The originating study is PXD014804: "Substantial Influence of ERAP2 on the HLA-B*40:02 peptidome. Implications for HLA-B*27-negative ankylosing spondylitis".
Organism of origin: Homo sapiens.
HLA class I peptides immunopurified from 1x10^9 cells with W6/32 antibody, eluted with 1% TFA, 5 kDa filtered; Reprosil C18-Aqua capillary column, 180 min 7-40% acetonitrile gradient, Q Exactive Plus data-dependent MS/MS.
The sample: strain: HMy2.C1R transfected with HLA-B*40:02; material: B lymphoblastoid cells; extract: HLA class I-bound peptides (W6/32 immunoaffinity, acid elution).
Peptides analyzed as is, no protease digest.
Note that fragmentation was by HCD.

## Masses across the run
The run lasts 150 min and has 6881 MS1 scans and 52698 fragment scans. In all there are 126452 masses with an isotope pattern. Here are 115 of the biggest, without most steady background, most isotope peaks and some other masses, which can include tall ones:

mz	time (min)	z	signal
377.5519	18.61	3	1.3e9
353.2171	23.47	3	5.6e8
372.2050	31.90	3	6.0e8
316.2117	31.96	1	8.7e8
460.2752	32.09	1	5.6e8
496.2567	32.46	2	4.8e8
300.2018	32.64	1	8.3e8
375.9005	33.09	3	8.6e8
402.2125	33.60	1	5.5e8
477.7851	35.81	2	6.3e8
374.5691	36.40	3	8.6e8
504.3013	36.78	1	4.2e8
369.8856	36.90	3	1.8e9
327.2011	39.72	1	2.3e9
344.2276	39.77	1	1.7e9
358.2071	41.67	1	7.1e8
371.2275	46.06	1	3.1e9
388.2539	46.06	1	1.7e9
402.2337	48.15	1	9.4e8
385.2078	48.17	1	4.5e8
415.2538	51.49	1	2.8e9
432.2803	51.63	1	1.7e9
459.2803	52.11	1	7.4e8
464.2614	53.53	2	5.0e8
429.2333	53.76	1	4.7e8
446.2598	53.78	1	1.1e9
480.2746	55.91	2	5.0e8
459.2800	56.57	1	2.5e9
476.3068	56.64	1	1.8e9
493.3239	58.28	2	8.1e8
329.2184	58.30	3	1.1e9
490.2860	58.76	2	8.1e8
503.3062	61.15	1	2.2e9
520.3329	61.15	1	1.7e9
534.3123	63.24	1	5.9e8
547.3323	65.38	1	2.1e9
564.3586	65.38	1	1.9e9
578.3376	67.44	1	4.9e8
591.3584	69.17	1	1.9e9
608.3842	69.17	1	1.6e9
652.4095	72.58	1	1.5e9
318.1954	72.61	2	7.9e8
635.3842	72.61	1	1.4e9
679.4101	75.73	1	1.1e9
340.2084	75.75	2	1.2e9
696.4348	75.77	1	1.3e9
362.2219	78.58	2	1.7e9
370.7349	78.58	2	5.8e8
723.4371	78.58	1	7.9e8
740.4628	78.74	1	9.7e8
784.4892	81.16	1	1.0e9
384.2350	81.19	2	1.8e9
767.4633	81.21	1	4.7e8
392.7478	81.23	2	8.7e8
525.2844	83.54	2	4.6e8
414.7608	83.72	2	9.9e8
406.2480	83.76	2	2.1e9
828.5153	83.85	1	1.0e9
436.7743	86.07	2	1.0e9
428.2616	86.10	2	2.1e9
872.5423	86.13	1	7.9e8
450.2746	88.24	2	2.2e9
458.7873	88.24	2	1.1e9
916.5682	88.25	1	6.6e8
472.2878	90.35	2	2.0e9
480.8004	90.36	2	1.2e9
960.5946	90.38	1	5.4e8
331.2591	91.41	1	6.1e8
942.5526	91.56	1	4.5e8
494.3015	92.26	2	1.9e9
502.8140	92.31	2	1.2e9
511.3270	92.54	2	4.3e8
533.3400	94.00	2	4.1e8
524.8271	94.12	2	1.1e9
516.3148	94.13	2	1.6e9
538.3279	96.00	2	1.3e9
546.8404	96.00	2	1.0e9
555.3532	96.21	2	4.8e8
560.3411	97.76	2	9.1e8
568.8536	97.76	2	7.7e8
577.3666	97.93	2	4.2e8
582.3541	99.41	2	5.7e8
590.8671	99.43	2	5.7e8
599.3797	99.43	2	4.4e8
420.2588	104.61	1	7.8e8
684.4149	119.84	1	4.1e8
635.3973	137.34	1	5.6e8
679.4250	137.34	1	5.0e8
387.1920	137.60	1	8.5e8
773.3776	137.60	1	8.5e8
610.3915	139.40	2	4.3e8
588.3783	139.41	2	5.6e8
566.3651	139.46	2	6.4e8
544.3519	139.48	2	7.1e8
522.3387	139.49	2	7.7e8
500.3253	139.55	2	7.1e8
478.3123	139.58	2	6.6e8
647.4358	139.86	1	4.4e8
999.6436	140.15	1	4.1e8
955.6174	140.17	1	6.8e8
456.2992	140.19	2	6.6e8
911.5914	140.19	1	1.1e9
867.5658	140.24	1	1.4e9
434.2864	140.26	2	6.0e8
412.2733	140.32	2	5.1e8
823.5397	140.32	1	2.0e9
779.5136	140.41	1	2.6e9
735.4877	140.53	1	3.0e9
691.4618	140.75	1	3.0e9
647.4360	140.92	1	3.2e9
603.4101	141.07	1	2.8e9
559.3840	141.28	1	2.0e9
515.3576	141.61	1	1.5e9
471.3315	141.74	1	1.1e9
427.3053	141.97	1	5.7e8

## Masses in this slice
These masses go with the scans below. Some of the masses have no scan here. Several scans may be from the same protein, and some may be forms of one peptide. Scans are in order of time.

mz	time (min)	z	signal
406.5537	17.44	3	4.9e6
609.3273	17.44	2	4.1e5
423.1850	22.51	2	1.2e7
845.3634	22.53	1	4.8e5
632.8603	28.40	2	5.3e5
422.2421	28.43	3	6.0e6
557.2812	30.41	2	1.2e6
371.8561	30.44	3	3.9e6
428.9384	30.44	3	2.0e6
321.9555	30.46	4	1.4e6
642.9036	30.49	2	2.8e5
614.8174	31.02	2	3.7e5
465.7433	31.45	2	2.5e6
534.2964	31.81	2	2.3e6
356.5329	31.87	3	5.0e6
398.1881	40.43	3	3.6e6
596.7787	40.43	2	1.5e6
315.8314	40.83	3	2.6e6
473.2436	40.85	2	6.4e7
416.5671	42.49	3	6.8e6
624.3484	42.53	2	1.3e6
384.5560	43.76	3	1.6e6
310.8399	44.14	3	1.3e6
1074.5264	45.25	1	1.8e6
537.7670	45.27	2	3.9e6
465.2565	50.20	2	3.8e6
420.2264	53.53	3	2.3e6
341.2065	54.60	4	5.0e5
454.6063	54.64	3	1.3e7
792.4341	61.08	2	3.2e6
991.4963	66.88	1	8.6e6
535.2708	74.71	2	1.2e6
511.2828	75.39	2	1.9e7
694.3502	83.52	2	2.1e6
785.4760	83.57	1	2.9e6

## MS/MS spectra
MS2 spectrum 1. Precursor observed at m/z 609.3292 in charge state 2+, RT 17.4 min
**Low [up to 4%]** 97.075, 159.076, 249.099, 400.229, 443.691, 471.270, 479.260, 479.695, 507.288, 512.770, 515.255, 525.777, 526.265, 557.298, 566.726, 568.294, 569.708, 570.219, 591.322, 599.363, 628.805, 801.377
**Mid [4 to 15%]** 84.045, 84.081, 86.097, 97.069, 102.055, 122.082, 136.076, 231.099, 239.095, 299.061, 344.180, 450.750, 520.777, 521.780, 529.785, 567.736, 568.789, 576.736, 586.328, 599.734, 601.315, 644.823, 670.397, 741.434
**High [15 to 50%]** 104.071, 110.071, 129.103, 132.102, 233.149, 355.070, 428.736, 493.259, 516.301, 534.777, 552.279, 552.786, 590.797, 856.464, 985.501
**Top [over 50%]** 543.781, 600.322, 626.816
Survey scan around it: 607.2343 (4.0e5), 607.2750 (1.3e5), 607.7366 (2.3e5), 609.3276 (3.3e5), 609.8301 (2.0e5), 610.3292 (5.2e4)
Putative peptide: GEKRKAADETL (99%)
Source protein: DNA ligase 3 (LIG3, P49916)
Fragment ions:
b10++ 543.781
parent-H2O++ 600.322
b9++ 493.259
y9++ 516.301
y2 233.149
b8++ 428.736
b10-H2O++ 534.777
b8 856.464
b9 985.501
y1 132.102
imm L/I 86.097
imm K-NH3 84.081
b7 741.434
imm E-H2O 84.045
imm E 102.055
internal-ET 231.099
b6 670.397
y3-H2O 344.180
y9-H2O++ 507.288
b5 599.363
a2 159.076
b4 471.270

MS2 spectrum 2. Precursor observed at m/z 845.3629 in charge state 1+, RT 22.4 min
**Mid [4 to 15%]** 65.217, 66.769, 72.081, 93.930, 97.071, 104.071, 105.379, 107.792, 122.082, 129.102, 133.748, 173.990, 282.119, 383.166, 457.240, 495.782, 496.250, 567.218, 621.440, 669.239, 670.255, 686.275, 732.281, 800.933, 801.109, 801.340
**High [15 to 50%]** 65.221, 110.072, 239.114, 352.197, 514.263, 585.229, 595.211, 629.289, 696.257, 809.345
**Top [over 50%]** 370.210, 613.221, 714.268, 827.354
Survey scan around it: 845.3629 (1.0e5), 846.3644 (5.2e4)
Putative peptide: SEDGSHTL (99%)
Source protein: HLA class I histocompatibility antigen, C alpha chain (HLA-C, P10321)
Fragment ions:
parent-H2O 827.354
b6 613.221
b7 714.268
y3 370.210
imm H 110.072
a6 585.229
y5 514.263
b6-H2O 595.211
y3-H2O 352.197
y6 629.289
b7-H2O 696.257
internal-HT 239.114
a7 686.275
internal-GSHT 383.166
internal-GSH 282.119
y4 457.240
y5-H2O 496.250

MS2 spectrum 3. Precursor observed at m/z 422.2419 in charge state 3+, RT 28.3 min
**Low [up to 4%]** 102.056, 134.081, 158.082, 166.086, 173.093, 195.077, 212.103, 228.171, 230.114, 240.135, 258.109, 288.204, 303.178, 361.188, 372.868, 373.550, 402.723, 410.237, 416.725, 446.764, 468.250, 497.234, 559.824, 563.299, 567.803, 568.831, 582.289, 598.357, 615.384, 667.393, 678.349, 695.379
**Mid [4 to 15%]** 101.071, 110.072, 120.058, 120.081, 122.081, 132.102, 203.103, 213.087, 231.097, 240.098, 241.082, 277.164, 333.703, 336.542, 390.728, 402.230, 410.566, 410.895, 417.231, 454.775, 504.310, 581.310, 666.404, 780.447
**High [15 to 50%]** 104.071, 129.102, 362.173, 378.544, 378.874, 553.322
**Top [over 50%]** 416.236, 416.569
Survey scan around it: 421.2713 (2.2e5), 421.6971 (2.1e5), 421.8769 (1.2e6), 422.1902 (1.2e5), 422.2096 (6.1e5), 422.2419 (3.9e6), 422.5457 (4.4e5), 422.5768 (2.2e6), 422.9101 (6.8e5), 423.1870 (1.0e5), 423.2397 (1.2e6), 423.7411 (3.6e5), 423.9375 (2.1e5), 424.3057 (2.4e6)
Putative peptide: QEVKNLHQRL (99%)
Source protein: Tyrosine-protein phosphatase non-receptor type 6 (PTPN6, P29350)
Fragment ions:
parent-NH3+++ 416.569
parent-H2O+++ 416.236
y4 553.322
imm H 110.072
y7++ 454.775
y8++ 504.310
y4++ 277.164
y6++ 390.728
b5-H2O 581.310
y6 780.447
y5++ 333.703
y8+++ 336.542
a1 101.071
b2-H2O 240.098
y1 132.102
y5 666.404
b2-NH3 241.082
b5-NH3 582.289
b6-NH3 695.379
a2 230.114
imm E 102.056
y9++ 568.831
b2 258.109
y2 288.204
internal-VK 228.171
b4-NH3 468.250
y9-H2O++ 559.824

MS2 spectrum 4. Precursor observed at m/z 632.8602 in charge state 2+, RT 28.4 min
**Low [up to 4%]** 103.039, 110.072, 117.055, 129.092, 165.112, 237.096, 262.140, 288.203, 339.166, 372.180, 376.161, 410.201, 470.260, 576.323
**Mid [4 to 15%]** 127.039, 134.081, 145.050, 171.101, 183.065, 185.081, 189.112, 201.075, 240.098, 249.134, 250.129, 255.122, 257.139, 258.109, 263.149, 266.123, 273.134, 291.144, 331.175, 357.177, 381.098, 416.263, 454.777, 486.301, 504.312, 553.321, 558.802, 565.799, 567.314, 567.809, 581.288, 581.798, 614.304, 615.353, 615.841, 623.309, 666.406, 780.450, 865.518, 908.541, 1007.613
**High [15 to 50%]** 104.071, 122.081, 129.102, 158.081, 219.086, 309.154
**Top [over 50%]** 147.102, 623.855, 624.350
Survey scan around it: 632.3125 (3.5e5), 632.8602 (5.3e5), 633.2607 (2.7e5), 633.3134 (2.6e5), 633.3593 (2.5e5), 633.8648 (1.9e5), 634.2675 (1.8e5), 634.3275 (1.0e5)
Same neutral mass as scan 3, in a different charge state and at about the same time. The peaks in common include scan 3's b2, y2, y4, y5, y6, y7++ and y8++.
Putative peptide: QEVKNLHQRL (99%)
Source protein: Tyrosine-protein phosphatase non-receptor type 6 (PTPN6, P29350)
Fragment ions:
parent-NH3++ 624.350
parent-H2O++ 623.855
y6 780.450
y8++ 504.312
y7 908.541
y4 553.321
b2 258.109
y8 1007.613
y5 666.406
y3 416.263
b9++ 567.314
y7++ 454.777
b9-NH3++ 558.802
b2-H2O 240.098
b3 357.177
imm H 110.072
y2 288.203
b3-H2O 339.166

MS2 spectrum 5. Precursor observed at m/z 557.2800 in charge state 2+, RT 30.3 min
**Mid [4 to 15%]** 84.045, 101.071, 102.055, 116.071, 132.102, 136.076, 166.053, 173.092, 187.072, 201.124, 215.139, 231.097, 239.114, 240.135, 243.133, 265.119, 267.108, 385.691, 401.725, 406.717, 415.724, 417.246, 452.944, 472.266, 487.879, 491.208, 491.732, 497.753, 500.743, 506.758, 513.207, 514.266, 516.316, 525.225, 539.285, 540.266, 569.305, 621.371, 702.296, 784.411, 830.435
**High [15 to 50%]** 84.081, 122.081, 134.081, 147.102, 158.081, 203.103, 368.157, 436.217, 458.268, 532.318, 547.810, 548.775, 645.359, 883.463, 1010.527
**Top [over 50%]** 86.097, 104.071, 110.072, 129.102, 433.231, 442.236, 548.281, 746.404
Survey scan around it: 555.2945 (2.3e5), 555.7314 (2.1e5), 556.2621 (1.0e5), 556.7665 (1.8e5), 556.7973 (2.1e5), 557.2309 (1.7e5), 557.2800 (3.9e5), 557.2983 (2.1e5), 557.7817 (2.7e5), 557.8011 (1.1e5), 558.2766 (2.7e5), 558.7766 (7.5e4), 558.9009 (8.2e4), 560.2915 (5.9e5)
Putative peptide: TEHTEVREI (99%)
Source protein: Abnormal spindle-like microcephaly-associated protein (ASPM, Q8IZT6)
Fragment ions:
y7++ 442.236
imm L/I 86.097
y7-H2O++ 433.231
imm H 110.072
parent-H2O++ 548.281
y6 746.404
y7 883.463
a2 203.103
b3 368.157
y5 645.359
b2 231.097
y4 516.316
internal-EH 267.108
imm E 102.055
imm E-H2O 84.045
y1 132.102
y8-H2O++ 497.753
b8++ 491.732
y8++ 506.758
internal-HT 239.114
y2-H2O 243.133
y3 417.246

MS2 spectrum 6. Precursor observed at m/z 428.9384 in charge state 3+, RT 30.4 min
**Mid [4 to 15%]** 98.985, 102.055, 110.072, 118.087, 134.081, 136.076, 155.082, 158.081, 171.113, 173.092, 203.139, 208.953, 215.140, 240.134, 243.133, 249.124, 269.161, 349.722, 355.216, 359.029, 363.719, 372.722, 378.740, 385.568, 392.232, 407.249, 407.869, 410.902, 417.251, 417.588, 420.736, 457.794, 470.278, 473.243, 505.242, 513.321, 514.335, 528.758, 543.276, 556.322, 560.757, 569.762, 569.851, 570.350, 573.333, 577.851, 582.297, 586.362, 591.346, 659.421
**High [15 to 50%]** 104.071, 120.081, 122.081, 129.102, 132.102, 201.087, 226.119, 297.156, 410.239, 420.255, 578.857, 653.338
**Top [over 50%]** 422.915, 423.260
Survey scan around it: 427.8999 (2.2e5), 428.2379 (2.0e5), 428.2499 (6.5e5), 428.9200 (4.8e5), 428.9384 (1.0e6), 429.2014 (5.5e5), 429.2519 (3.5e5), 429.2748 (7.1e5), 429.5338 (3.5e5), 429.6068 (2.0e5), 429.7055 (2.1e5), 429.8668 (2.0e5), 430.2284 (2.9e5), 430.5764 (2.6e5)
Putative peptide: KEIEKLRKQL (90%); KEIEKKRVAAL (10%)
Different peptides fit this precursor.
Source protein: p53 and DNA damage-regulated protein 1 (PDRG1, Q9NUG6)
Fragment ions, assuming the first:
parent-NH3+++ 423.260
y9++ 578.857
y1 132.102
y8++ 514.335
y9-H2O++ isotope 570.350
y9-H2O++ 569.851
imm E 102.055
b2-H2O 240.134
y2-NH3 243.133
y7++ 457.794

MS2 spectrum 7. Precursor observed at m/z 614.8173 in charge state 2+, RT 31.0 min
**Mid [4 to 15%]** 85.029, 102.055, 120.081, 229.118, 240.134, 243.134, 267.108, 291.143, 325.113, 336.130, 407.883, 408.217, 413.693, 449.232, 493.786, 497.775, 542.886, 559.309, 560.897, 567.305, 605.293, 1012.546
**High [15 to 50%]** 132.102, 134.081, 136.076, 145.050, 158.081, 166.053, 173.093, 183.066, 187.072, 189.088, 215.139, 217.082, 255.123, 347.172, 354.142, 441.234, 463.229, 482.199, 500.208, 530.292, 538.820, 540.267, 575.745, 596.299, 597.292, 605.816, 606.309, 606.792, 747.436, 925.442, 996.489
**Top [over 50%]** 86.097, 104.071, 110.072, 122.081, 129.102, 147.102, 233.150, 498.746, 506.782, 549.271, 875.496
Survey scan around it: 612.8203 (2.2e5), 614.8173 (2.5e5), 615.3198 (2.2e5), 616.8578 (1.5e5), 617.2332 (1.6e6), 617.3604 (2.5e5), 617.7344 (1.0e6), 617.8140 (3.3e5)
Putative peptide: SEHQSRTVATL (99%)
Source protein: Protein unc-45 homolog A (UNC45A, Q9H3U1)
Fragment ions:
y9++ 506.782
b10++ 549.271
b9++ 498.746
imm L/I 86.097
imm H 110.072
y2 233.150
y8 875.496
parent-NH3++ 606.309
b8++ 463.229
parent-H2O++ 605.816
b9 996.489
y7 747.436
y1 132.102
b3 354.142
internal-AT 173.093
a2 189.088
b2 217.082
b4 482.199
b8 925.442
b10-H2O++ 540.267
y2-H2O 215.139
y9 1012.546
b7++ 413.693
internal-EH 267.108
imm E 102.055
y9-H2O++ 497.775
b3-H2O 336.130

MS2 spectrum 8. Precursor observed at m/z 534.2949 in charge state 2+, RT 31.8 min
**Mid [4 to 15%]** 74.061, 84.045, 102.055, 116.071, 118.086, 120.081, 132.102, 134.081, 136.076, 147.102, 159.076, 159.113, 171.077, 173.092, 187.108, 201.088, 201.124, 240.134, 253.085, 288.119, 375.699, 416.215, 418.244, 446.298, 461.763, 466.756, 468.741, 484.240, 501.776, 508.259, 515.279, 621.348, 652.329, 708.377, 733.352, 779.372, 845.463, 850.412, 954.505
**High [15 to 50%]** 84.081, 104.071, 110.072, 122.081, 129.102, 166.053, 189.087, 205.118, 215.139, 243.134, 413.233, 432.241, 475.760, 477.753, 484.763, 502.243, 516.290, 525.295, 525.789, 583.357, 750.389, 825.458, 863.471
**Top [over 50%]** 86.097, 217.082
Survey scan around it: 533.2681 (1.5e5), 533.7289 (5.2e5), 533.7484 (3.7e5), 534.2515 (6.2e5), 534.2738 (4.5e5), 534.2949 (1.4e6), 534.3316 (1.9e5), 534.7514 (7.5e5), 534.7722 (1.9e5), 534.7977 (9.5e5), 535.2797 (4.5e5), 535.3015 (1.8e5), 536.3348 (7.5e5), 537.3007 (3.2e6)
Putative peptide: IENQHKISV (99%)
Source protein: Abnormal spindle-like microcephaly-associated protein (ASPM, Q8IZT6)
Fragment ions:
imm L/I 86.097
y2 205.118
b2 243.134
a2 215.139
y7++ 413.233
imm H 110.072
parent-NH3++ 525.789
y8++ 477.753
y7 825.458
b8++ 475.760
b6 750.389
b7 863.471
imm K-NH3 84.081
b7++ 432.241
y5 583.357
parent-H2O++ 525.295
y1 118.086
y4 446.298
internal-IS 201.124
imm E 102.055
y8 954.505
b6++ 375.699
imm E-H2O 84.045
y2-H2O 187.108
b8-H2O++ 466.756
b7-H2O 845.463

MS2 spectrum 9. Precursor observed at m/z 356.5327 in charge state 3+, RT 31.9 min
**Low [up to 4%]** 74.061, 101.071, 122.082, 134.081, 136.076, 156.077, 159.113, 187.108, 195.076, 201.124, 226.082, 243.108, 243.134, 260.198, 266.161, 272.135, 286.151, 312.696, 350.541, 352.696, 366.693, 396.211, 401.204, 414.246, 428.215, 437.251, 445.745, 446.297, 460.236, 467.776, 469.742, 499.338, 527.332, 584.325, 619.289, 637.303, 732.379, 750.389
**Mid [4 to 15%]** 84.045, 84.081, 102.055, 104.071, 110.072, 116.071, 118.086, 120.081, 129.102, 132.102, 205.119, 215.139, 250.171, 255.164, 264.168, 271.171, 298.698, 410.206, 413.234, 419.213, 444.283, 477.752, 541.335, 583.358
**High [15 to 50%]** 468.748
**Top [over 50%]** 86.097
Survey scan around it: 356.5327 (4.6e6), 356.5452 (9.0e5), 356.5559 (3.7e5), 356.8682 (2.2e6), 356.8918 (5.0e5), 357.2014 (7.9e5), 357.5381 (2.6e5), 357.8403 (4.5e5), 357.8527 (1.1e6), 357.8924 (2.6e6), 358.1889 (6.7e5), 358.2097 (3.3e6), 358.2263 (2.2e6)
The same neutral mass as scan 8, in a different charge state and at about the same time. The peaks in common include that scan's b2, b6, y1, y2, y4, y5, y7++ and y8++.
Putative peptide: IENQHKISV (99%)
Source protein: Abnormal spindle-like microcephaly-associated protein (ASPM, Q8IZT6)
Fragment ions:
imm L/I 86.097
y8-H2O++ 468.748
y8++ 477.752
y2 205.119
imm E-H2O 84.045
imm K-NH3 84.081
a2 215.139
y1 118.086
imm H 110.072
imm E 102.055
y5 583.358
y7++ 413.234
y4 446.297
imm Q 101.071
b6-H2O 732.379
b6 750.389
b2 243.134
internal-HK 266.161
internal-IS 201.124
internal-NQ 243.108
y2-H2O 187.108
b6-H2O++ 366.693

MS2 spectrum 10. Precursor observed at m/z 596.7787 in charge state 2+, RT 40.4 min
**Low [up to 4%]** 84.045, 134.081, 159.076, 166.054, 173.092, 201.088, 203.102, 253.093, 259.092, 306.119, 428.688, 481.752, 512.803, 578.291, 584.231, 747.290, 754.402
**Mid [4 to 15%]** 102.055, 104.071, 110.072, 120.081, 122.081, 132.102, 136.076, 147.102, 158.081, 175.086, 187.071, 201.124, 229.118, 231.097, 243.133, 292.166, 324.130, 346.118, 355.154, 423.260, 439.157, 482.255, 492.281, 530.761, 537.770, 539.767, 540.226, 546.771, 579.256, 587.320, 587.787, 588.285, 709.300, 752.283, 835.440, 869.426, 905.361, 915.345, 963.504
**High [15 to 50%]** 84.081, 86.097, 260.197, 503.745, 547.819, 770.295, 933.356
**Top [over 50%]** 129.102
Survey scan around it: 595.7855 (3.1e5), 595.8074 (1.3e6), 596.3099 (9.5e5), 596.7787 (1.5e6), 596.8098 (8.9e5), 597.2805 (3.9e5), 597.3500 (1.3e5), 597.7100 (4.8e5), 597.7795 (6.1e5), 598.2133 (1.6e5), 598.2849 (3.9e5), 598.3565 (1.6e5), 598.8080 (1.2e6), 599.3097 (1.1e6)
Putative peptide: GEHDTTEYKL (99%)
Source protein: Tyrosine-protein phosphatase non-receptor type 6 (PTPN6, P29350)
Fragment ions:
imm L/I 86.097
y2 260.197
b8 933.356
b7 770.295
imm K-NH3 84.081
y8++ 503.745
imm H 110.072
imm Y 136.076
y1 132.102
b7-H2O 752.283
y3 423.260
b3 324.130
y7 869.426
b4 439.157
b8-H2O 915.345
imm E 102.055
a8 905.361
b2 187.071
a2 159.076
imm E-H2O 84.045
b3-H2O 306.119
y6 754.402

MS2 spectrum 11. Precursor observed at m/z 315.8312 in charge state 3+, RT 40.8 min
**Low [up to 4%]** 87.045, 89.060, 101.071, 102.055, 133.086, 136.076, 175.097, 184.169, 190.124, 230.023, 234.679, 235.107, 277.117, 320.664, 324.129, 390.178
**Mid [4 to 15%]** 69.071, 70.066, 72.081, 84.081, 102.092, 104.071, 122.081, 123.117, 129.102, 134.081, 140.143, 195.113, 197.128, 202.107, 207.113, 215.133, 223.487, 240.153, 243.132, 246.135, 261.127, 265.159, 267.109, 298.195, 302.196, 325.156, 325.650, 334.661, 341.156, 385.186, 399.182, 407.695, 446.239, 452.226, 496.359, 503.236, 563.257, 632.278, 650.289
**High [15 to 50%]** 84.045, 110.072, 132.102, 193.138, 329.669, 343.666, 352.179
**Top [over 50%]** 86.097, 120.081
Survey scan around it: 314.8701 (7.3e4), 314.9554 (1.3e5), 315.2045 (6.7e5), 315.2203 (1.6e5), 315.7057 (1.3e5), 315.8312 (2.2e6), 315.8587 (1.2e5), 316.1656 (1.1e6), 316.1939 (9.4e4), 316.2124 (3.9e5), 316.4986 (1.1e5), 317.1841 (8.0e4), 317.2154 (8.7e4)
Putative peptide: HEGKSFQL (99%)
Source protein: Ras association domain-containing protein 4 (RASSF4, Q9H2L5)
Fragment ions:
imm L/I 86.097
imm F 120.081
imm E-H2O 84.045
b6++ 343.666
y1 132.102
imm H 110.072
b7++ 407.695
b2 267.109
b6-H2O++ 334.661
imm K-NH3 84.081
internal-SF-CO 207.113
b5-H2O++ 261.127
b7-NH3++ 399.182
b4 452.226
y2-NH3 243.132
b3 324.129
internal-SF 235.107
imm Q 101.071
imm E 102.055

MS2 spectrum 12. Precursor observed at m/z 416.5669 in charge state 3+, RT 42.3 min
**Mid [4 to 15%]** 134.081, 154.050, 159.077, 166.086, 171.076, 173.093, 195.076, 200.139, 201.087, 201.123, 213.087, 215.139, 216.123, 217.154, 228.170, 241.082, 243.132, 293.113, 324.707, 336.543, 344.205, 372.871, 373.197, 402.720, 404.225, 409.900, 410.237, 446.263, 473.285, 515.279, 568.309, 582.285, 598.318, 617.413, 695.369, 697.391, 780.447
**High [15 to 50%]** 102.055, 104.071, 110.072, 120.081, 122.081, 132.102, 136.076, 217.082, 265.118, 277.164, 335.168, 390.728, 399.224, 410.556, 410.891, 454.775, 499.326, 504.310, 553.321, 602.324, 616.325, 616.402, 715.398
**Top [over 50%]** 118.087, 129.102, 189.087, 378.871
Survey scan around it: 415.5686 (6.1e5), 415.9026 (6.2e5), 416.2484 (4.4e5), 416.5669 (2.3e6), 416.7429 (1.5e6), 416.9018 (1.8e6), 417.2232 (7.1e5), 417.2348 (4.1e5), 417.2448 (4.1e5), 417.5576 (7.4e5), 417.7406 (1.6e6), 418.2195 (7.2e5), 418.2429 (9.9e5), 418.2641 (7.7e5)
Relative to scan 3, this peptide measures about 17.02 Da lighter. Shared peaks include that scan's y1, y4, y4++, y6, y6++, y7++, y8++ and y8+++. Shifted by that mass: that scan's b2 to 241.082.
Putative peptide: [Gln->pyro-Glu]-QEVKNLHQRL (99%)
Source protein: Tyrosine-protein phosphatase non-receptor type 6 (PTPN6, P29350)
Fragment ions:
imm H 110.072
y7++ 454.775
y4 553.321
y1 132.102
parent-NH3+++ 410.891
y4++ 277.164
y8++ 504.310
imm E 102.055
y6++ 390.728
b5 582.285
y8+++ 336.543
b6 695.369
y7-NH3++ 446.263
y6 780.447
a2 213.087
b2 241.082

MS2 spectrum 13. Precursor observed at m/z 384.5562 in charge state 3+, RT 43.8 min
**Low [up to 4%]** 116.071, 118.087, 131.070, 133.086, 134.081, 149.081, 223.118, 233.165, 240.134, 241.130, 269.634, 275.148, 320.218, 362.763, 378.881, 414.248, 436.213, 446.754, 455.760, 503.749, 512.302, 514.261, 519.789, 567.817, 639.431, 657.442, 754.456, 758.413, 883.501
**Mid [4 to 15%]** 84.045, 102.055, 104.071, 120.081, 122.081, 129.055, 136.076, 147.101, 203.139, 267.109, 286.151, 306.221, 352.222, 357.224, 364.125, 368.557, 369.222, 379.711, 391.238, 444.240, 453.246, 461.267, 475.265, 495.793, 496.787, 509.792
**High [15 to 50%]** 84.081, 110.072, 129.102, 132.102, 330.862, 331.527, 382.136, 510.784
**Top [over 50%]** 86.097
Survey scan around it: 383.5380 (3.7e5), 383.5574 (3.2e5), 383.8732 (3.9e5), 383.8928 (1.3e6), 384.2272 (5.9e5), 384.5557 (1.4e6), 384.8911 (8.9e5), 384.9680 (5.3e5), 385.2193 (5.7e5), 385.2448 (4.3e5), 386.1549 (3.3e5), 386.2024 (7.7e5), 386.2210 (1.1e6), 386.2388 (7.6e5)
Putative peptide: HEDIKRGLAL (99%)
Source protein: DNA replication licensing factor MCM2 (MCM2, P49736)
Fragment ions:
imm L/I 86.097
y1 132.102
b9++ 510.784
imm H 110.072
b3 382.136
imm K-NH3 84.081
imm E 102.055
imm E-H2O 84.045
b2 267.109
b3-H2O 364.125
b8++ 475.265
y2 203.139
parent-NH3+++ 378.881
y6 657.442

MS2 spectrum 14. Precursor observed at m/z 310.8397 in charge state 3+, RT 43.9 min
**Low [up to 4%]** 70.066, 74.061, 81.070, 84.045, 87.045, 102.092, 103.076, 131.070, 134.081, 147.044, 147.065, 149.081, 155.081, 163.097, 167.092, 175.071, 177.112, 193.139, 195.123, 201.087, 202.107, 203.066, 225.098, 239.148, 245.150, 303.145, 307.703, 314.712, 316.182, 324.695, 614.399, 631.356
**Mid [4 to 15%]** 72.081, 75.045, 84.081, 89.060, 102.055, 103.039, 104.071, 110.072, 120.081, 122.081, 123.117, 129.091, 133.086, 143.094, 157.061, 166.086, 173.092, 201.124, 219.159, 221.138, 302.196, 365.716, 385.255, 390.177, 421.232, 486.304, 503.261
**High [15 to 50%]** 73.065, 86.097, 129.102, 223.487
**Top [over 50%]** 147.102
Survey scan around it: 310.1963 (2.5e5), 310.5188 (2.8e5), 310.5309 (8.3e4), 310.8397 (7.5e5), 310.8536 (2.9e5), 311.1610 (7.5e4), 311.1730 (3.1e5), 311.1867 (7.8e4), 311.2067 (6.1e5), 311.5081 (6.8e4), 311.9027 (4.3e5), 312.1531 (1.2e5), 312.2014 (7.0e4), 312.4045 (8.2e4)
Putative peptide: AEVKISHF (99%)
Source protein: Abnormal spindle-like microcephaly-associated protein (ASPM, Q8IZT6)
Fragment ions:
imm L/I 86.097
y7-H2O++ 421.232
imm F 120.081
imm V 72.081
a2 173.092
imm K-NH3 84.081
y4 503.261
imm H 110.072
imm E 102.055
y1 166.086
y3 390.177
y6++ 365.716
y5 631.356
imm E-H2O 84.045
b2 201.087
y2 303.145
y5++ 316.182

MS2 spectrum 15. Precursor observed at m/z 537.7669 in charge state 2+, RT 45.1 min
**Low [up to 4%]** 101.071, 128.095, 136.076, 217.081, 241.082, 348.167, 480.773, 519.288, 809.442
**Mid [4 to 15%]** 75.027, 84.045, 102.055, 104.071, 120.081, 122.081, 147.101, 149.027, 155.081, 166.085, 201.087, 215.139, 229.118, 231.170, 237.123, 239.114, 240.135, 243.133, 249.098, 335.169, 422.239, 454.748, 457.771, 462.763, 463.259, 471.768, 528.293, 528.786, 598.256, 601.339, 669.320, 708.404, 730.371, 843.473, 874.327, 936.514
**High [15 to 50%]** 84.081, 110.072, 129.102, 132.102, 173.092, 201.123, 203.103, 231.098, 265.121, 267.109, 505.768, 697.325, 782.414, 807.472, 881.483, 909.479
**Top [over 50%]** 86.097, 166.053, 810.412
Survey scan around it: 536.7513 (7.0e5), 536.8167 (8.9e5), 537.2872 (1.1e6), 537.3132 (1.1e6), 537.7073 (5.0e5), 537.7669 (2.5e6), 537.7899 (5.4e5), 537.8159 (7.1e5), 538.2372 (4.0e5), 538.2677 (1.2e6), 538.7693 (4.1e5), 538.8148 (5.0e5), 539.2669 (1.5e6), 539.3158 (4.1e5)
Putative peptide: [Gln->pyro-Glu]-QENSRVIVM[Oxidation] (95%)
Source protein: Tyrosine-protein phosphatase non-receptor type 6 (PTPN6, P29350) (or a close relative)
Fragment ions:
y1 166.053
imm L/I 86.097
b7 810.412
b8 909.479
y2 265.121
a8 881.483
b6 697.325
a7 782.414
y2-CH4SO 201.123
parent-CH4SO++ 505.768
b5 598.256
imm E 102.055
a1 84.045
imm Q 101.071
b2 241.082

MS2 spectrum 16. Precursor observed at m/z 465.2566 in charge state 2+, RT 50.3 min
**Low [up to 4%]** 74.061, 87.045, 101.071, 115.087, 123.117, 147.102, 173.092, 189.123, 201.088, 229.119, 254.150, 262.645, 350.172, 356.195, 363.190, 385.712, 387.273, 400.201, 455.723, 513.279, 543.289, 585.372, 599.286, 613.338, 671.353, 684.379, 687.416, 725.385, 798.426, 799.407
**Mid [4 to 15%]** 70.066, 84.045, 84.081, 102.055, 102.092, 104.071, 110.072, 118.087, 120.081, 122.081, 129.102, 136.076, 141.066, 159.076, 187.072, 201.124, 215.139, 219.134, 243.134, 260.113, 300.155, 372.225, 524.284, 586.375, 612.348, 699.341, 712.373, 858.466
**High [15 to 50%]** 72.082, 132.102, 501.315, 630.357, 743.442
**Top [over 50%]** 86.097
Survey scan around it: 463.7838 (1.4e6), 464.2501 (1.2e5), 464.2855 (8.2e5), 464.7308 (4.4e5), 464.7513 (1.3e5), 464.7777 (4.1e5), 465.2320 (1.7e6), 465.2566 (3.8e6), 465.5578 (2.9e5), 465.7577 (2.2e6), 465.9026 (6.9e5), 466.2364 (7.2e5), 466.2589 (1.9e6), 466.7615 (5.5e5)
Putative peptide: ADIENRVL (99%)
Source protein: Tyrosine-protein phosphatase non-receptor type 6 (PTPN6, P29350)
Fragment ions:
imm L/I 86.097
y5 630.357
y4 501.315
y6 743.442
imm V 72.082
y1 132.102
b2 187.072
a2 159.076
internal-DI-CO 201.124
internal-IE-CO 215.139
internal-IE 243.134
y6++ 372.225
y5-H2O 612.348
b3 300.155
y7 858.466
b6 699.341
imm E-H2O 84.045
imm E 102.055
internal-DI 229.119
b6++ 350.172
internal-IENR 513.279
y3 387.273

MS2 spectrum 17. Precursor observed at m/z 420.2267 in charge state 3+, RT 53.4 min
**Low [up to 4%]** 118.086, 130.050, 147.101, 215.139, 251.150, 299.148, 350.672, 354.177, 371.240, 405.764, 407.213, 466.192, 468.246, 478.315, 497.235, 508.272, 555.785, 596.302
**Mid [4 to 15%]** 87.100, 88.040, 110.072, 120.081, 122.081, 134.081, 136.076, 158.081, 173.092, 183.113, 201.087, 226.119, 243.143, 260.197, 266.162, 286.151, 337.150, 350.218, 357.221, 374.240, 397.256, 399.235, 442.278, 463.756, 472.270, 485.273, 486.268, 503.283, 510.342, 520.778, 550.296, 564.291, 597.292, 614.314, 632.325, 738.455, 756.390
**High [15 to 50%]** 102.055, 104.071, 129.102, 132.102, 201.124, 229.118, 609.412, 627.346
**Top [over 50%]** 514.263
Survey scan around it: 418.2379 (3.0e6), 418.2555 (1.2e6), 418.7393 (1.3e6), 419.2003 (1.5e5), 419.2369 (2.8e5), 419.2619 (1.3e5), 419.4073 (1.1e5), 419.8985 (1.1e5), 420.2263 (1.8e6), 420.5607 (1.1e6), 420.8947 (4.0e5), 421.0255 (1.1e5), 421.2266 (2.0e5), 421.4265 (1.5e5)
Putative peptide: RELDLEENKL (99%)
Source protein: Leucine-rich repeat protein SHOC-2 (SHOC2, Q9UQ13)
Fragment ions:
b4 514.263
imm E 102.055
b5 627.346
internal-LD-CO 201.124
internal-LD 229.118
y1 132.102
b3 399.235
y2 260.197
y5 632.325
y4-H2O 485.273
y5-H2O 614.314
y4 503.283
b2 286.151
y3 374.240
imm D 88.040
b6 756.390
a4 486.268
internal-NK 243.143
b9++ 564.291
a3 371.240
b4-NH3 497.235

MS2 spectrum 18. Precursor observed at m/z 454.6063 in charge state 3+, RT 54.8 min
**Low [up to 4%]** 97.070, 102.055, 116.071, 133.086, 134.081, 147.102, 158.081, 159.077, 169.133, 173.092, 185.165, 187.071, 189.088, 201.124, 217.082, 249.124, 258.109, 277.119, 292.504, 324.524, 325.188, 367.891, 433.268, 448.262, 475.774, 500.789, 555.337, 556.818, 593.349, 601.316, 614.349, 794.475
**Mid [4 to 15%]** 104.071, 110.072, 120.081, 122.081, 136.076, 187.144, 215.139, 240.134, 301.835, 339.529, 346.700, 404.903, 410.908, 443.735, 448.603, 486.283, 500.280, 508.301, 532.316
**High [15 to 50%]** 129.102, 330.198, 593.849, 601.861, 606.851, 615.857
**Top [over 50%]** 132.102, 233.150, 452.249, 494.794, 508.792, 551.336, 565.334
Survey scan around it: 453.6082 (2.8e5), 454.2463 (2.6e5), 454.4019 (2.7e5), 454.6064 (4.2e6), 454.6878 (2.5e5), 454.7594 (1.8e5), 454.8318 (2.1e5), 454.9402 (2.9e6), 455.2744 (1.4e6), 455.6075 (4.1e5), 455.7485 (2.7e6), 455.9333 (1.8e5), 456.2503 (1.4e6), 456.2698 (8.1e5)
Putative peptide: REIRHPNIITL (99%)
Source protein: Death-associated protein kinase 3 (DAPK3, O43293)
Fragment ions:
b8++ 508.792
b9++ 565.334
y1 132.102
b7++ 452.249
y2 233.150
b10++ 615.857
b10-H2O++ 606.851
y2-H2O 215.139
parent-H2O+++ 448.603
imm H 110.072
b8-NH3++ 500.280
b5++ 346.700
b7-NH3++ 443.735
imm E 102.055
b4 555.337
internal-PNI 325.188
b9-NH3++ 556.818

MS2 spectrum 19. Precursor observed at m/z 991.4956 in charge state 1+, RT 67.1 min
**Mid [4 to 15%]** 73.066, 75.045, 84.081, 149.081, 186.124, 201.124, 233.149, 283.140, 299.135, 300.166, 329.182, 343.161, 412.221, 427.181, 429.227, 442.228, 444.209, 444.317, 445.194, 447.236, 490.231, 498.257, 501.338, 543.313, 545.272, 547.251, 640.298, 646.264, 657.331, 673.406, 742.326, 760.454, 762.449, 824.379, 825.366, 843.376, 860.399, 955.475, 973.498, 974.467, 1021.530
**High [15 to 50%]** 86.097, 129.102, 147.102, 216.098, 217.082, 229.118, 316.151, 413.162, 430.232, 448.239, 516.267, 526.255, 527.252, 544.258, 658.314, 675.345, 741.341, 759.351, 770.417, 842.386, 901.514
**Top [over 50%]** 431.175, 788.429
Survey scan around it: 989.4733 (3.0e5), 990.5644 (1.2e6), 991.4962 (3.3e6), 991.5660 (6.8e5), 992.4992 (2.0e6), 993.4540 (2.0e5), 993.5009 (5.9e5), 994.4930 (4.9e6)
Putative peptide: SEVDINTTL (99%)
Source protein: Exportin-4 (XPO4, Q9C0E2)
Fragment ions:
b4 431.175
b5 544.258
b2 217.082
y4-H2O 430.232
a5 516.267
internal-NT 216.098
b7 759.351
internal-EV 229.118
b5-H2O 526.255
b3 316.151
b8-H2O 842.386
y4 448.239
b4-H2O 413.162
imm L/I 86.097
b7-H2O 741.341
b8-NH3 843.376
internal-DINT 444.209
y2 233.149
b7-NH3 742.326
internal-DIN 343.161
internal-VDIN 442.228
internal-INT 329.182
internal-EV-CO 201.124
y5-H2O 543.313
parent-NH3 974.467
b6-H2O 640.298
b8 860.399

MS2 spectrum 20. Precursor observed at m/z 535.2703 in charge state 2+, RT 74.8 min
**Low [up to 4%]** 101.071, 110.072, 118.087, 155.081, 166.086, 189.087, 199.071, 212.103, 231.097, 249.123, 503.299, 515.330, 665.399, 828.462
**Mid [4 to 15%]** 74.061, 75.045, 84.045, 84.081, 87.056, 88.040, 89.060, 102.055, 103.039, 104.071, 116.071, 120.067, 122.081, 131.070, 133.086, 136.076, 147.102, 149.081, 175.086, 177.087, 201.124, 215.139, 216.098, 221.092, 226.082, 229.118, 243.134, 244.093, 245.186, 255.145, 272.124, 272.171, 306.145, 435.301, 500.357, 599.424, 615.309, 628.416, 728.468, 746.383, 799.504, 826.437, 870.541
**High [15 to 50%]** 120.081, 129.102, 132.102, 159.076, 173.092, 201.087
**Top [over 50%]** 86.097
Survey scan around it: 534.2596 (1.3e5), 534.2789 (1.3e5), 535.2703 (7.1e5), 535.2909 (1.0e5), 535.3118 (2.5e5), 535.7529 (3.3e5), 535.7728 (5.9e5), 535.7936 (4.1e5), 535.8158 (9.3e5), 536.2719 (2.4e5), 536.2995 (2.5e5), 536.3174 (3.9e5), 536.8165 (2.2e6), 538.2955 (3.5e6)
Putative peptide: NEFKNIFGT (95%)
Source protein: Death-associated protein kinase 3 (DAPK3, O43293) (or a close relative)
Fragment ions:
imm L/I 86.097
imm F 120.081
y2-H2O 159.076
y1-H2O 102.055
y1 120.067
y2 177.087
imm K-NH3 84.081
a2 216.098
b2 244.093
imm E-H2O 84.045
imm T 74.061
a1 87.056
y3-H2O 306.145
b6 746.383
b2-H2O 226.082
internal-FKNI 503.299
Probably mixed in: AEAAEVILRV (2+), giving y1 118.087, b2 201.087, b3 272.124, y4 500.357, y5 599.424, y6 728.468, y7 799.504, y8 870.541

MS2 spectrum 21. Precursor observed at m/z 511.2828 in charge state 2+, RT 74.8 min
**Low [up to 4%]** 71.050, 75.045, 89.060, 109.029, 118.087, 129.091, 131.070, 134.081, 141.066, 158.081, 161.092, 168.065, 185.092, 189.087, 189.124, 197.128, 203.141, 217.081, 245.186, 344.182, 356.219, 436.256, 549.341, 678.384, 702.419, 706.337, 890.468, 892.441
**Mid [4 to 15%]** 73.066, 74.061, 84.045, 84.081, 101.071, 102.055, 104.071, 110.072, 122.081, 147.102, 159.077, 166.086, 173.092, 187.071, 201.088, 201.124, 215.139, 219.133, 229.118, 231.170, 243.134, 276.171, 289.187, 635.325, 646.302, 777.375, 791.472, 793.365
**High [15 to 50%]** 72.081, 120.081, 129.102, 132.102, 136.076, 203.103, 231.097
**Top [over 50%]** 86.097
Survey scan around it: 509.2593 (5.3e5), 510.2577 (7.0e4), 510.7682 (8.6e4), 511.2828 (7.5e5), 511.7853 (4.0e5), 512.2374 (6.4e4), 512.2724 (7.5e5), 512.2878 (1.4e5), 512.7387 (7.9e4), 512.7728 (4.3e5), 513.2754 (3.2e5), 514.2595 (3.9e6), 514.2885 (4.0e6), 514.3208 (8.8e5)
Putative peptide: TELELFKAA (99%)
Source protein: Kelch-like protein 9 (KLHL9, Q9P2J3)
Fragment ions:
imm L/I 86.097
imm F 120.081
b2 231.097
a2 203.103
imm E 102.055
imm K-NH3 84.081
a1 74.061
imm E-H2O 84.045
y7 791.472
y3 289.187
y6 678.384
y5 549.341
y4 436.256
internal-LEL 356.219
b3 344.182
y2 161.092

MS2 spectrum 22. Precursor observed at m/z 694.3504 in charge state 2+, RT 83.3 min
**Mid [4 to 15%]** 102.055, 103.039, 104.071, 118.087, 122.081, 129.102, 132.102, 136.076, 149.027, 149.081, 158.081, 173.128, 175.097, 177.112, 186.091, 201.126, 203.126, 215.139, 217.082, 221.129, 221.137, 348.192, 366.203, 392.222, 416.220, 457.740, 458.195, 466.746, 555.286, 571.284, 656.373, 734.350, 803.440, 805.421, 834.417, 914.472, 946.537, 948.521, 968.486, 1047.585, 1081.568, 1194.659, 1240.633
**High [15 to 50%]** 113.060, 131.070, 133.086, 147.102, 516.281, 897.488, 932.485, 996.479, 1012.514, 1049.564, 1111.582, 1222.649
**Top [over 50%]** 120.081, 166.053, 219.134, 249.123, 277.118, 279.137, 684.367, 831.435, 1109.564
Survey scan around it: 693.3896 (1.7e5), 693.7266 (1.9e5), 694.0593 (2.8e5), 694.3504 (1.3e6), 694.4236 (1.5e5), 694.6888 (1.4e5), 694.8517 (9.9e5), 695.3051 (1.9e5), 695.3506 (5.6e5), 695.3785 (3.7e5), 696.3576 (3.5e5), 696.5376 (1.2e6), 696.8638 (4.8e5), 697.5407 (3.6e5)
Putative peptide: FEVDSRVYLLM[Oxidation] (99%)
Source protein: DNA-directed RNA polymerases I, II, and III subunit RPABC3 (POLR2H, P52434)
Fragment ions:
y1 166.053
imm F 120.081
a2 249.123
b2 277.118
y2 279.137
b9 1109.564
y9 1111.582
b10 1222.649
y8 1012.514
b8 996.479
y7 897.488
a9 1081.568
y9-CH4SO 1047.585
a10 1194.659
imm Y 136.076
y2-CH4SO 215.139
b6 734.350
a3 348.192
y3 392.222
imm E 102.055
y8-CH4SO 948.521
y4 555.286
y10 1240.633
a8 968.486

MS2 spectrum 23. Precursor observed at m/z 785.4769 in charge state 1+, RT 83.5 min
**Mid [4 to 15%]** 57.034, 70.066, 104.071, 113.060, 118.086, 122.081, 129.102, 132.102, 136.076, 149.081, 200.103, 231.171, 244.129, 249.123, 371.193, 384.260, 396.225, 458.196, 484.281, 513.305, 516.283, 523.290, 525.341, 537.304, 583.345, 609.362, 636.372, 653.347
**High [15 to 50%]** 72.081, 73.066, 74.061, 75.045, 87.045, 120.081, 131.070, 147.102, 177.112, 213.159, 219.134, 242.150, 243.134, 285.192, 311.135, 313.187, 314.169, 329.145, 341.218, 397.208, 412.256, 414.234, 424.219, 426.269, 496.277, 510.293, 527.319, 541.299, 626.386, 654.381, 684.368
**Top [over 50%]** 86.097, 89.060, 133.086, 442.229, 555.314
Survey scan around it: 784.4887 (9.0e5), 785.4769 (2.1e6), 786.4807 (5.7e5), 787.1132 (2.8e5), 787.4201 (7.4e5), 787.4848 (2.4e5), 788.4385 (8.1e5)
Putative peptide: LEAGALVL (98%)
Source protein: DNA replication licensing factor MCM2 (MCM2, P49736) (or a close relative)
Fragment ions:
b5 442.229
b6 555.314
imm L/I 86.097
internal-AGAL 313.187
a6 527.319
b5-H2O 424.219
b7 654.381
imm V 72.081
a5 414.234
internal-GAL 242.150
internal-EAGA 329.145
b2 243.134
internal-GALV 341.218
a7 626.386
y2-H2O 213.159
b3 314.169
internal-AGA 200.103
b6-H2O 537.304
b4 371.193
y2 231.171
b7-H2O 636.372
y1 132.102

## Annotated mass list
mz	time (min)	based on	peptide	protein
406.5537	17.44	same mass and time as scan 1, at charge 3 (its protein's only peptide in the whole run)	GEKRKAADETL	LIG3 (rests on one peptide)
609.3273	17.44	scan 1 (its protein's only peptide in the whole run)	GEKRKAADETL	LIG3 (rests on one peptide)
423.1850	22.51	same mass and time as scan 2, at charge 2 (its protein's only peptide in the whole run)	SEDGSHTL	HLA-C (rests on one peptide)
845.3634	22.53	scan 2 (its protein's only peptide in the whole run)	SEDGSHTL	HLA-C (rests on one peptide)
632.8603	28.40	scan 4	QEVKNLHQRL	PTPN6
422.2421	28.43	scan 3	QEVKNLHQRL	PTPN6
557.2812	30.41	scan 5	TEHTEVREI	ASPM
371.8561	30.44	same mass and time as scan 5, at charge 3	TEHTEVREI	ASPM
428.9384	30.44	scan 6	KEIEKLRKQL	PDRG1
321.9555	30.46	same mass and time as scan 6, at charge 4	KEIEKLRKQL	PDRG1
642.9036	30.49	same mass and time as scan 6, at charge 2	KEIEKLRKQL	PDRG1
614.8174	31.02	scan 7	SEHQSRTVATL	UNC45A
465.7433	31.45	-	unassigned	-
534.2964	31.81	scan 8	IENQHKISV	ASPM
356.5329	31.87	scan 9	IENQHKISV	ASPM
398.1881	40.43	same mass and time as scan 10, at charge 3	GEHDTTEYKL	PTPN6
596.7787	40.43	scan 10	GEHDTTEYKL	PTPN6
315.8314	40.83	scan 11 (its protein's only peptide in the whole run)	HEGKSFQL	RASSF4 (rests on one peptide)
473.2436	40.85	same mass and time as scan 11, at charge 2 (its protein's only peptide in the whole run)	HEGKSFQL	RASSF4 (rests on one peptide)
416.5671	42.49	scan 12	[Gln->pyro-Glu]-QEVKNLHQRL	PTPN6
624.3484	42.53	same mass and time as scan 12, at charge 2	[Gln->pyro-Glu]-QEVKNLHQRL	PTPN6
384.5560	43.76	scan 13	HEDIKRGLAL	MCM2
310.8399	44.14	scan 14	AEVKISHF	ASPM
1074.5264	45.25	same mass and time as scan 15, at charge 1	[Gln->pyro-Glu]-QENSRVIVM[Oxidation]	PTPN6 (or a close relative)
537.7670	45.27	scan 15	[Gln->pyro-Glu]-QENSRVIVM[Oxidation]	PTPN6 (or a close relative)
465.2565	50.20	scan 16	ADIENRVL	PTPN6
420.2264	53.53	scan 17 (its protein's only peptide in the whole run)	RELDLEENKL	SHOC2 (rests on one peptide)
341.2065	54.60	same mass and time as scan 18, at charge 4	REIRHPNIITL	DAPK3
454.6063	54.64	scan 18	REIRHPNIITL	DAPK3
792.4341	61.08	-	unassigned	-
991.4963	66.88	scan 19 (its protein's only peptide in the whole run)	SEVDINTTL	XPO4 (rests on one peptide)
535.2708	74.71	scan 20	NEFKNIFGT	DAPK3 (or a close relative)
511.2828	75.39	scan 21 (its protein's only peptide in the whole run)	TELELFKAA	KLHL9 (rests on one peptide)
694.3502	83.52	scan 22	FEVDSRVYLLM[Oxidation]	POLR2H
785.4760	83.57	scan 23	LEAGALVL	MCM2 (or a close relative)

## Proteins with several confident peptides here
- Scans 3, 4, 10, 12, 15 and 16: 4 peptides of Tyrosine-protein phosphatase non-receptor type 6 (PTPN6, P29350). These scans cover residues 221-228, 254-263, 341-349 and 383-392 of its 595 residues. 1 of the peptides could also come from a close relative.
- Scans 5, 8, 9 and 14: 3 peptides of Abnormal spindle-like microcephaly-associated protein (ASPM, Q8IZT6). These scans cover residues 75-82, 591-599 and 734-742 of its 3477 residues.
- Scans 13 and 23: 2 peptides of DNA replication licensing factor MCM2 (MCM2, P49736). These scans cover residues 488-497 and 571-578 of its 904 residues. 1 of the peptides could also come from a close relative.
- Scans 18 and 20: 2 peptides of Death-associated protein kinase 3 (DAPK3, O43293). These scans cover residues 69-79 and 172-180 of its 454 residues. 1 of the peptides could also come from a close relative.